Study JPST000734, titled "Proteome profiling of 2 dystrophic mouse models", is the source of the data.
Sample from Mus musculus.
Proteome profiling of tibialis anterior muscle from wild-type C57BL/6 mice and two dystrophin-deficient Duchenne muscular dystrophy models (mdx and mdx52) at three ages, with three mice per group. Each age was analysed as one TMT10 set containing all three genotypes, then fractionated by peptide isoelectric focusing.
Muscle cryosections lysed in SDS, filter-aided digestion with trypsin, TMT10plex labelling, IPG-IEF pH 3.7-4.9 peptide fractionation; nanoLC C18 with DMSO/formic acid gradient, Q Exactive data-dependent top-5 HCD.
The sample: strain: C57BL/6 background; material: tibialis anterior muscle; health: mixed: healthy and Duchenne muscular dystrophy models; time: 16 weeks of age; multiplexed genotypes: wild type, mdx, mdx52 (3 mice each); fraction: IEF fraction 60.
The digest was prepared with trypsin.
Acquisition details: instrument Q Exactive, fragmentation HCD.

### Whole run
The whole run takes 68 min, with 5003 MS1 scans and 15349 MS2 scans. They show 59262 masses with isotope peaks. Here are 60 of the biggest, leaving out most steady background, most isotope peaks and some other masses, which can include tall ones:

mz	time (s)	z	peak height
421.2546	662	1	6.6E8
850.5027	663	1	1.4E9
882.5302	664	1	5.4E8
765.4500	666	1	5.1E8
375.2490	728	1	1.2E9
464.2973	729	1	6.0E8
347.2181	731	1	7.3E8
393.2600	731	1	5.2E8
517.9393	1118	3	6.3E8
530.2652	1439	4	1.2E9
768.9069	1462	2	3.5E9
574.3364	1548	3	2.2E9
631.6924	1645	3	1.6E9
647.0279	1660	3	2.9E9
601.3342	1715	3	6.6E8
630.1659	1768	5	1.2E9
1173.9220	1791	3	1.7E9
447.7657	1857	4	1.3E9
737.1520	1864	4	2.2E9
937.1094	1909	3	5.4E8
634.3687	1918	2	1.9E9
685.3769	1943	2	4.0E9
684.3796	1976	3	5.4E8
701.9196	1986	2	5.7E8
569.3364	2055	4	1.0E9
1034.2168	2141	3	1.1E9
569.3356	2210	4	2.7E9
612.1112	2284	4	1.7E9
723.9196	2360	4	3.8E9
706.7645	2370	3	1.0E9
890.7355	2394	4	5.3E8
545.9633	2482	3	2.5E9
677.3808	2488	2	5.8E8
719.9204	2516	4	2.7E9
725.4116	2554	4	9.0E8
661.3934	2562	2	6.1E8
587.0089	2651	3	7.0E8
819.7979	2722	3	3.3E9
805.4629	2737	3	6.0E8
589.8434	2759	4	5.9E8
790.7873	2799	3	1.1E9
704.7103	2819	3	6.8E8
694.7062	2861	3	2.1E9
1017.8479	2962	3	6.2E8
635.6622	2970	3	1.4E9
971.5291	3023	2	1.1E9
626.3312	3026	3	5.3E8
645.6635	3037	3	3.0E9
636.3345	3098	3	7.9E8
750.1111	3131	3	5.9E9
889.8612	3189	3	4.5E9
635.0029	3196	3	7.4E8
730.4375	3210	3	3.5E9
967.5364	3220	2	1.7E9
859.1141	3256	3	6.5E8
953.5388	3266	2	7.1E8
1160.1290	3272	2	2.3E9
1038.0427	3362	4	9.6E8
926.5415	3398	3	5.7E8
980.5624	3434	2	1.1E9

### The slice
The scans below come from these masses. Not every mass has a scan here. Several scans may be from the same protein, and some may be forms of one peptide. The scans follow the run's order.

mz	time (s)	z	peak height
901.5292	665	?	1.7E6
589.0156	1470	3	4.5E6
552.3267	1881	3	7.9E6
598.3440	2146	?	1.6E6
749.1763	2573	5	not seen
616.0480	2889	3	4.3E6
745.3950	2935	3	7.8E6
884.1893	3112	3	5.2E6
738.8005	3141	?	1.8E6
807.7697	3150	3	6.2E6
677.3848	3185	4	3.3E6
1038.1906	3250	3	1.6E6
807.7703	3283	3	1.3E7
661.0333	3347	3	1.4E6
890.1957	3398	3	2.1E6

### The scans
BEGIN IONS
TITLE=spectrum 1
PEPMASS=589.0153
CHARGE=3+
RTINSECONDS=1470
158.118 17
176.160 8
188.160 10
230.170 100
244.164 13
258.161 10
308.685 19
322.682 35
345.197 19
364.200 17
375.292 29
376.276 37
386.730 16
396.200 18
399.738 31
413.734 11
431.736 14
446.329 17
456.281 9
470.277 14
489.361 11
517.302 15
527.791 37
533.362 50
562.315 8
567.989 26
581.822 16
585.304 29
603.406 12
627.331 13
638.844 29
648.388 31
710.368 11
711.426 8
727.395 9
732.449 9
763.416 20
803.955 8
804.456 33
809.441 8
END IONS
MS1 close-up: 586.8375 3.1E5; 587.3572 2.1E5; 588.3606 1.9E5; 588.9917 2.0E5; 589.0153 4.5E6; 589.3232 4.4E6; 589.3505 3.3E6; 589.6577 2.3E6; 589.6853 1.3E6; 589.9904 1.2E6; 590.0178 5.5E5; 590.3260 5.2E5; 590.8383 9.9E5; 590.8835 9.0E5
Ion assignments:
376.276: y1 +K[+229.1629]
489.361: y2 +I
603.406: y3 +N
732.449: y4 +E
345.197: b1 +[+229.1629]-D
517.302: b5(2+)
581.822: b6(2+) +E
638.844: b7(2+) +N
230.170: tag ion
Possible peptides:
1. [+229.1629]-DK[+229.1629]TTEENIK[+229.1629] (prob. 0.99)

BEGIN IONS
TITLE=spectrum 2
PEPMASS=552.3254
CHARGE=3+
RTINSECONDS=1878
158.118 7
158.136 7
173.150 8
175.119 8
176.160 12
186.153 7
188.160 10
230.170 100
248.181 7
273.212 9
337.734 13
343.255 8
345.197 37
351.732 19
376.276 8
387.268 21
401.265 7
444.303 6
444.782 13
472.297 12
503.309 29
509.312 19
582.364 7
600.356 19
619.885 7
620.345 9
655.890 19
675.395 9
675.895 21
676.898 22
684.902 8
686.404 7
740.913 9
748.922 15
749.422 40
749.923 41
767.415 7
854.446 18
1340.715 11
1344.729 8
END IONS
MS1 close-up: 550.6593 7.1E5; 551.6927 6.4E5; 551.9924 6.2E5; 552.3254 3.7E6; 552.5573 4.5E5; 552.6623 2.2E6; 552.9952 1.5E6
Ion assignments:
620.345: y3 +K[+229.1629]DE
767.415: y4 +F
854.446: y5 +S
655.890: y7(2+) +K[+229.1629]V
345.197: b1 +[+229.1629]-D
351.732: b2(2+) +K[+229.1629]
401.265: b3(2+) +V
444.782: b4(2+) +S
509.312: b5-H2O(2+)
230.170: tag ion
Possible peptides:
1. [+229.1629]-DK[+229.1629]VSFK[+229.1629]DE (prob. 0.99)

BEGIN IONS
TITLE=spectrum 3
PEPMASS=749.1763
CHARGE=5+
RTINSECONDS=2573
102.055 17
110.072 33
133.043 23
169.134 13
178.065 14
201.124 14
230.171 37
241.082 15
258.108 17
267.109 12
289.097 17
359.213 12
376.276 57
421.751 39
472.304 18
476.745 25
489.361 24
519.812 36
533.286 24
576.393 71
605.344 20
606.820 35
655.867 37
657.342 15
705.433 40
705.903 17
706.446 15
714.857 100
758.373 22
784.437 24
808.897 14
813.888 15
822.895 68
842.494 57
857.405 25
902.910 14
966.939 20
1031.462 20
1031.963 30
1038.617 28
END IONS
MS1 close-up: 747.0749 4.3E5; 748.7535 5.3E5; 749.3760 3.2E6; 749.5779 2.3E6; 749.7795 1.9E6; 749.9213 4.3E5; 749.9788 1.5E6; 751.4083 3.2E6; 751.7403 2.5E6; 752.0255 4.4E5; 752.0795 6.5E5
Ion assignments:
376.276: y1 +K[+229.1629]
489.361: y2 +L
576.393: y3 +S
705.433: y4 +E
842.494: y5 +H
421.751: y5(2+)
1038.617: y7 +PV
519.812: y7(2+)
605.344: y9(2+) +GN
655.867: y10(2+) +T
784.437: y13(2+) +SAV
359.213: b1 +[+229.1629]-E
476.745: b6(2+)
533.286: b7(2+) +L
606.820: b8(2+) +F
657.342: b9(2+) +T
714.857: b10(2+) +D
758.373: b11(2+) +S
822.895: b12(2+) +E
902.910: b13(2+) +C[+57.0215]
966.939: b14(2+) +Q
1031.462: b15(2+) +E
813.888: b12-H2O(2+)
201.124: internal IS
258.108: internal QE
267.109: internal HE
289.097: internal C[+57.0215]Q
102.055: Imm-E
110.072: Imm-H
133.043: Imm-C(cam)
230.171: tag ion
1031.963: b15(2+) M+1
Possible peptides:
1. [+229.1629]-EHGRNELFTDSEC[+57.0215]QEISAVTGNPVHESLK[+229.1629] (prob. 0.99)

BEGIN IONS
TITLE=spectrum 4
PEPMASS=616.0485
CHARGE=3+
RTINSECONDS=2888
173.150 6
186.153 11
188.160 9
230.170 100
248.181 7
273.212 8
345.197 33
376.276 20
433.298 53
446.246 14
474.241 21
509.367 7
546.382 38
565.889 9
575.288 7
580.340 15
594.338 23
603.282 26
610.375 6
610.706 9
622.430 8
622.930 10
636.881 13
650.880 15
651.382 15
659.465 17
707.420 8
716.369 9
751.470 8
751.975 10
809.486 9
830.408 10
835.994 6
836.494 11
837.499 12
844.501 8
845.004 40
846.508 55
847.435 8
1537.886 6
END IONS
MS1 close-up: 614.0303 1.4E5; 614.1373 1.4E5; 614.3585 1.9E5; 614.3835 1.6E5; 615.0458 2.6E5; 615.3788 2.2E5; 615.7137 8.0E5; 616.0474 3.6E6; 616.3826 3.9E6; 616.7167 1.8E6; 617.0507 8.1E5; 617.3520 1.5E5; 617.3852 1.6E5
Ion assignments:
376.276: y1 +K[+229.1629]
433.298: y2 +G
546.382: y3 +L
659.465: y4 +L
565.889: y6(2+) +NK[+229.1629]
622.430: y7(2+) +L
751.470: y9(2+) +EE
345.197: b1 +[+229.1629]-D
474.241: b2 +E
603.282: b3 +E
716.369: b4 +L
830.408: b5 +N
594.338: b6(2+) +K[+229.1629]
650.880: b7(2+) +L
707.420: b8(2+) +L
446.246: a2
575.288: a3
610.375: parent-NH3(3+)
230.170: tag ion
610.706: parent-NH3(3+) M+1
622.930: y7(2+) M+1
651.382: b7(2+) M+1
751.975: y9(2+) M+1
Possible peptides:
1. [+229.1629]-DEELNK[+229.1629]LLGK[+229.1629] (prob. 0.99)

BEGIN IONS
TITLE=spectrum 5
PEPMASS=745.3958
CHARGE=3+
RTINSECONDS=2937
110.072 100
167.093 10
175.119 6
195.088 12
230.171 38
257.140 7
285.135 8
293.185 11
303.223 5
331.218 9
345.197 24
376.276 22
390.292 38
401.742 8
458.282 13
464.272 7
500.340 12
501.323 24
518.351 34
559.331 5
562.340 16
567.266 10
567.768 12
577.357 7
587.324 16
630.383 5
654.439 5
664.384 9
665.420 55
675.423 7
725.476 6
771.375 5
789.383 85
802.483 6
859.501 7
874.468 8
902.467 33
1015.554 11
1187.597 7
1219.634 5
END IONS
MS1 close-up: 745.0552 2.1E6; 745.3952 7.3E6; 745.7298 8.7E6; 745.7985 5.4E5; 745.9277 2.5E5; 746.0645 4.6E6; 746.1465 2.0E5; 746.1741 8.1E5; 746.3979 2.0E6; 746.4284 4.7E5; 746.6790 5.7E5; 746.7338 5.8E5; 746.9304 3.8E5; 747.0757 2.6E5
Ion assignments: none made
Possible peptides: no peptide assigned

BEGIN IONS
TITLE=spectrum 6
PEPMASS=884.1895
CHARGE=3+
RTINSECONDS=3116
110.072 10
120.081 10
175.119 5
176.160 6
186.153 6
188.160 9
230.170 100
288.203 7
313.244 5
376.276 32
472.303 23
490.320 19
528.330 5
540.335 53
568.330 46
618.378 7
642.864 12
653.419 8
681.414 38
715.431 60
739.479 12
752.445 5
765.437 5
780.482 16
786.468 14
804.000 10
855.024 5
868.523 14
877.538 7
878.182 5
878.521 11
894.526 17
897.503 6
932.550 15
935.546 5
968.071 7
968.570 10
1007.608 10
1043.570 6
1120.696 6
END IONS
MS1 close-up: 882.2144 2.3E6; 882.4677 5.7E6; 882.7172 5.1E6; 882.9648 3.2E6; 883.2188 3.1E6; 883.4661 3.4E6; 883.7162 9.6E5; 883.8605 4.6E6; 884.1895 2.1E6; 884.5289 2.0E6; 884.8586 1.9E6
Ion assignments:
376.276: y1 +K[+229.1629]
490.320: y2 +N
618.378: y3 +Q
715.431: y4 +P
786.468: y5 +A
1043.570: y7 +EQ
765.437: y9(2+) +K[+229.1629]E
878.521: y11(2+) +LL
568.330: b3 +[+229.1629]-D[-18.0106]QL
681.414: b4 +I
780.482: b5 +V
968.570: b13(2+)
897.503: y6-NH3
540.335: a3
653.419: a4
878.182: parent-H2O(3+)
230.170: tag ion
Possible peptides:
1. [+229.1629]-D[-18.0106]QLIVDLLK[+229.1629]EEQAPQNK[+229.1629] (prob. 0.85)

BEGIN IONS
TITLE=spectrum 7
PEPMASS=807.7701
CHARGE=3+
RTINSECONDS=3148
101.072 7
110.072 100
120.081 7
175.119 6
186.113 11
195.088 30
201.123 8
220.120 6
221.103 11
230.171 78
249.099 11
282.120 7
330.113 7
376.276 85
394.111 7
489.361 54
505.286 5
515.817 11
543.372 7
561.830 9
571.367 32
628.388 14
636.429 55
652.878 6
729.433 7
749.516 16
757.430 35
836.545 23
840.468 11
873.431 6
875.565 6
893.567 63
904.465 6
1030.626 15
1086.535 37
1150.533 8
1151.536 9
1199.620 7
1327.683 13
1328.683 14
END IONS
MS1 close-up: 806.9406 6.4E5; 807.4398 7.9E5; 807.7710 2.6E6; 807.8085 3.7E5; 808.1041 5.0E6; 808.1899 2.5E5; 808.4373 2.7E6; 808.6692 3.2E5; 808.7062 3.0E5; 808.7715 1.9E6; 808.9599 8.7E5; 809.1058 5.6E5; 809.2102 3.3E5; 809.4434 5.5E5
Ion assignments:
376.276: y1 +K[+229.1629]
489.361: y2 +L
636.429: y3 +F
749.516: y4 +L
836.545: y5 +S
893.567: y6 +G
1030.626: y7 +H
515.817: y7(2+)
571.367: b2 +[+229.1629]-LK[+100.0160]
628.388: b3 +G
757.430: b4 +E
904.465: b5 +M[+15.9949]
1150.533: b7 +MD
840.468: b5-CH4SO
1086.535: b7-CH4SO
1199.620: b8-CH4SO
1327.683: b9-CH4SO
543.372: a2
729.433: a4
195.088: internal HG
201.123: internal SL
282.120: internal HGS
394.111: internal M[+15.9949]MD
101.072: Imm-Q
110.072: Imm-H
120.081: Imm-F
230.171: tag ion
1151.536: b7 M+1
1328.683: b9-CH4SO M+1
Possible peptides:
1. [+229.1629]-LK[+100.0160]GEM[+15.9949]MDLQHGSLFLK[+229.1629] (prob. 0.85)
2. [+229.1629]-LK[+100.0160]GEMM[+15.9949]DLQHGSLFLK[+229.1629] (prob. 0.05)

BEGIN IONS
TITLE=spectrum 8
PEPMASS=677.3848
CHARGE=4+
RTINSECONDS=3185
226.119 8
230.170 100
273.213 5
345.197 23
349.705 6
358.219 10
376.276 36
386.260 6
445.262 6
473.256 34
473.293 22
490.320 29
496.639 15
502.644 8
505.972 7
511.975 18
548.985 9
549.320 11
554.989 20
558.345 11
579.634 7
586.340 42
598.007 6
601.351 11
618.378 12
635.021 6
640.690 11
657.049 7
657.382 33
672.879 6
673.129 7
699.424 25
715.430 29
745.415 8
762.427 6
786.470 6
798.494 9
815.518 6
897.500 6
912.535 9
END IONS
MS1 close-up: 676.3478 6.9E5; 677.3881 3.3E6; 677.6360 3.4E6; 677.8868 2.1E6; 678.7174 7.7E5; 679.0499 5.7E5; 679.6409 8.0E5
Relative to scan 6, the neutral mass is about 55.96 Da heavier. The peaks in common include scan 6's y1, y2, y3, y4 and y5.
Ion assignments:
376.276: y1 +K[+229.1629]
490.320: y2 +N
618.378: y3 +Q
715.430: y4 +P
358.219: y4(2+)
786.470: y5 +A
897.500: y11(2+)
345.197: b1 +[+229.1629]-D
473.256: b2 +Q
586.340: b3 +L
699.424: b4 +I
798.494: b5 +V
473.293: y2-NH3
601.351: y3-NH3
349.705: y4-NH3(2+)
445.262: a2
558.345: a3
672.879: parent-H2O(4+)
673.129: parent-NH3(4+)
226.119: internal PQ
230.170: tag ion
Possible peptides:
1. [+229.1629]-DQLIVDLLK[+229.1629]EEQAPQNK[+229.1629] with a potassium ion in place of a proton (+37.956 Da); the site is not settled (prob. 0.90)

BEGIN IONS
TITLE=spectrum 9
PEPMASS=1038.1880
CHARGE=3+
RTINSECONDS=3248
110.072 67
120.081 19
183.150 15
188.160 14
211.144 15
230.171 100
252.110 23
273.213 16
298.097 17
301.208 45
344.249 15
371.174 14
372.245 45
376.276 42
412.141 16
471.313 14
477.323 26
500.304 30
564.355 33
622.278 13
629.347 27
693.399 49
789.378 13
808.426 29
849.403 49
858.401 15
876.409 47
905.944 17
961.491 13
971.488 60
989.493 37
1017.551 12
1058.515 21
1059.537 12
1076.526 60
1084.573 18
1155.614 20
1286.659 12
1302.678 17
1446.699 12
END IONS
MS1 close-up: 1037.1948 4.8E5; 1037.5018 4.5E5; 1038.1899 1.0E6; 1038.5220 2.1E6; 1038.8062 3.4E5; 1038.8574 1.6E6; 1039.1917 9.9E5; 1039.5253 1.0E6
Ion assignments:
376.276: y1 +K[+229.1629]
477.323: y2 +T
564.355: y3 +S
693.399: y4 +E
808.426: y5 +D
971.488: y6 +Y
1084.573: y7 +L
1155.614: y8 +A
1302.678: y9 +F
301.208: b1 +[+229.1629]-A
372.245: b2 +A
500.304: b3 +Q
629.347: b4 +E
789.378: b5 +C[+57.0215]
876.409: b6 +S
989.493: b7 +I
1076.526: b8 +S
1286.659: b10 +PL
1446.699: b11 +C[+57.0215]
849.403: b13(2+) +HN
905.944: b14(2+) +L
961.491: y14-H2O(2+)
858.401: b6-H2O
1058.515: b8-H2O
273.213: a1
344.249: a2
183.150: internal PL-CO
211.144: internal PL
252.110: internal HN
298.097: internal C[+57.0215]H
371.174: internal PLC[+57.0215]
412.141: internal C[+57.0215]HN
622.278: internal PLC[+57.0215]HN
110.072: Imm-H
120.081: Imm-F
230.171: tag ion
Possible peptides:
1. [+229.1629]-AAQEC[+57.0215]SISPLC[+57.0215]HNLFALYDESTK[+229.1629] (prob. 0.99)

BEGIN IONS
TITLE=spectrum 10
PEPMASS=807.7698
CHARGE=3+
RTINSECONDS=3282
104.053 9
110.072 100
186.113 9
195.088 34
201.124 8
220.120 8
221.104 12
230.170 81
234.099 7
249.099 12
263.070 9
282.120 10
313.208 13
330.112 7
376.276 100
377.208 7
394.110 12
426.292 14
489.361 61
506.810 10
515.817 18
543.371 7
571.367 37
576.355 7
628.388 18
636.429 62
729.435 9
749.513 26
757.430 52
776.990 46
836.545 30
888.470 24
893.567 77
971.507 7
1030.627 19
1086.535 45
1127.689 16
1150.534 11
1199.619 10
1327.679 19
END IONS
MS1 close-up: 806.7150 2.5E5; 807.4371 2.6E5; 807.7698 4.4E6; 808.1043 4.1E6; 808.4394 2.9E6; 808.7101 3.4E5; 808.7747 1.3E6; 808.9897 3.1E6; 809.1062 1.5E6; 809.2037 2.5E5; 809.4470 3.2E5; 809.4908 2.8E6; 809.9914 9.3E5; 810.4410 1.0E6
The same precursor as scan 7, but 2 min later. A modification may sit on another residue here, which would move the fragments between the two sites. Recurring here: that scan's y1, y2, y3, y4, y5, y6, y7 and y7(2+).
Ion assignments:
376.276: y1 +K[+229.1629]
489.361: y2 +L
636.429: y3 +F
749.513: y4 +L
836.545: y5 +S
893.567: y6 +G
1030.627: y7 +H
515.817: y7(2+)
571.367: b2 +[+229.1629]-LK[+100.0160]
628.388: b3 +G
757.430: b4 +E
888.470: b5 +M
1150.534: b7 +M[+15.9949]D
506.810: y7-H2O(2+)
971.507: b6-CH4SO
1086.535: b7-CH4SO
1199.619: b8-CH4SO
1327.679: b9-CH4SO
543.371: a2
729.435: a4
195.088: internal HG
201.124: internal SL
263.070: internal M[+15.9949]D
282.120: internal HGS
394.110: internal MM[+15.9949]D
104.053: Imm-M
110.072: Imm-H
230.170: tag ion
Possible peptides:
1. [+229.1629]-LK[+100.0160]GEMM[+15.9949]DLQHGSLFLK[+229.1629] (prob. 0.90)

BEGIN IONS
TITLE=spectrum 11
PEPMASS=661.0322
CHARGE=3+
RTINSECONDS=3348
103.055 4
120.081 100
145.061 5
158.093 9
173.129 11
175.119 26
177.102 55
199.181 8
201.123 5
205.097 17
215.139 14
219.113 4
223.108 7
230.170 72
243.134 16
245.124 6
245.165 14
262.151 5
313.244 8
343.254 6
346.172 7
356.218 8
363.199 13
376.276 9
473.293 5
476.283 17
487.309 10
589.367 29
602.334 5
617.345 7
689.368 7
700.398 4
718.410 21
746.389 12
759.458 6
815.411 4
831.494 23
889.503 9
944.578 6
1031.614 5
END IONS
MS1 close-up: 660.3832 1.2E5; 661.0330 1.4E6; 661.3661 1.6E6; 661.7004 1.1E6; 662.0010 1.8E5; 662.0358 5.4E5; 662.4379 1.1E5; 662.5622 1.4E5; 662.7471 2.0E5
Ion assignments:
175.119: y1 +R
262.151: y2 +S
363.199: y3 +T
476.283: y4 +I
589.367: y5 +L
718.410: y6 +E
831.494: y7 +L
944.578: y8 +I
1031.614: y9 +S
759.458: y11(2+) +K[+229.1629]E
205.097: b2 +GF
158.093: y1-NH3
245.124: y2-NH3
346.172: y3-NH3
700.398: y6-H2O
177.102: a2
145.061: internal GS
173.129: internal SI-CO
201.123: internal SI
215.139: internal IT
243.134: internal LE
356.218: internal ILE
473.293: internal DK[+229.1629]
487.309: internal K[+229.1629]E
602.334: internal DK[+229.1629]E
617.345: internal GSDK[+229.1629]
689.368: internal SDK[+229.1629]E
120.081: Imm-F
230.170: tag ion
Possible peptides:
1. GFGSDK[+229.1629]ESILELITSR (prob. 0.99)

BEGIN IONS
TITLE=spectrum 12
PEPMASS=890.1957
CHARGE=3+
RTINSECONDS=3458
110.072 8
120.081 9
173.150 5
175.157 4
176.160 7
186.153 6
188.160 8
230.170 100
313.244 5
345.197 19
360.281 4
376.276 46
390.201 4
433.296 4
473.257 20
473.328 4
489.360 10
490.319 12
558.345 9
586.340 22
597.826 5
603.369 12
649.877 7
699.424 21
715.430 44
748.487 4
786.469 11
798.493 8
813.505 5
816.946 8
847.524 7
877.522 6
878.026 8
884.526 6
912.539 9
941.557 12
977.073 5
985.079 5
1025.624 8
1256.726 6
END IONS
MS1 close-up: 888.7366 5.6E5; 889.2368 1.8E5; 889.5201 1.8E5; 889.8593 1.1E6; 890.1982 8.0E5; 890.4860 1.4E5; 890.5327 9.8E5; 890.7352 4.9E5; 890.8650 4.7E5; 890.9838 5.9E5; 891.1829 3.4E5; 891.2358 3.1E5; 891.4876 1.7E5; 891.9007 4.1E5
Ion assignments:
376.276: y1 +K[+229.1629]
490.319: y2 +N
715.430: y4 +PQ
786.469: y5 +A
985.079: y13(2+)
345.197: b1 +[+229.1629]-D
473.257: b2 +Q
586.340: b3 +L
699.424: b4 +I
798.493: b5 +V
912.539: b6 +N
1025.624: b7 +L
748.487: b9(2+) +LK[+229.1629]
877.522: b11(2+) +EE
941.557: b12(2+) +Q
977.073: b13(2+) +A
558.345: a3
230.170: tag ion
878.026: b11(2+) M+1
Possible peptides:
1. [+229.1629]-DQLIVNLLK[+229.1629]EEQAPQNK[+229.1629] picked at isotope +1 (prob. 0.90)

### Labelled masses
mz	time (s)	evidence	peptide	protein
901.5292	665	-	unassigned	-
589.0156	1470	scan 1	[+229.1629]-DK[+229.1629]TTEENIK[+229.1629]	St13
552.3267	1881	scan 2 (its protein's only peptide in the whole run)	[+229.1629]-DK[+229.1629]VSFK[+229.1629]DE	Stxbp3 (rests on one peptide)
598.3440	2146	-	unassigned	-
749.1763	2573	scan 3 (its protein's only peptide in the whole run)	[+229.1629]-EHGRNELFTDSEC[+57.0215]QEISAVTGNPVHESLK[+229.1629]	Mlycd (rests on one peptide)
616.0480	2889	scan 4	[+229.1629]-DEELNK[+229.1629]LLGK[+229.1629]	Hist2h2aa1 (or a close relative)
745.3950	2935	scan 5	unassigned	-
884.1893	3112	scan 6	[+229.1629]-D[-18.0106]QLIVDLLK[+229.1629]EEQAPQNK[+229.1629]	Ldha (or a close relative)
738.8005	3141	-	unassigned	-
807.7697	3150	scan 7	[+229.1629]-LK[+100.0160]GEM[+15.9949]MDLQHGSLFLK[+229.1629] (site uncertain)	Ldha
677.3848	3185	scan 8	[+229.1629]-DQLIVDLLK[+229.1629]EEQAPQNK[+229.1629] + a potassium ion in place of a proton (+37.956 Da) (site open)	Ldha (or a close relative)
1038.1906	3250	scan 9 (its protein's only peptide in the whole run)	[+229.1629]-AAQEC[+57.0215]SISPLC[+57.0215]HNLFALYDESTK[+229.1629]	Jak1 (rests on one peptide)
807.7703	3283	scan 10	[+229.1629]-LK[+100.0160]GEMM[+15.9949]DLQHGSLFLK[+229.1629]	Ldha
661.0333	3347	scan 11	GFGSDK[+229.1629]ESILELITSR	Anxa6
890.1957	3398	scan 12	[+229.1629]-DQLIVNLLK[+229.1629]EEQAPQNK[+229.1629] picked at isotope +1	Ldha

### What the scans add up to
- Scans 6, 7, 8, 10 and 12: 3 peptides of L-lactate dehydrogenase A chain (Ldha, P06151). These scans cover residues 6-22 and 58-73 of its 332 residues. 1 of the peptides could also come from a close relative.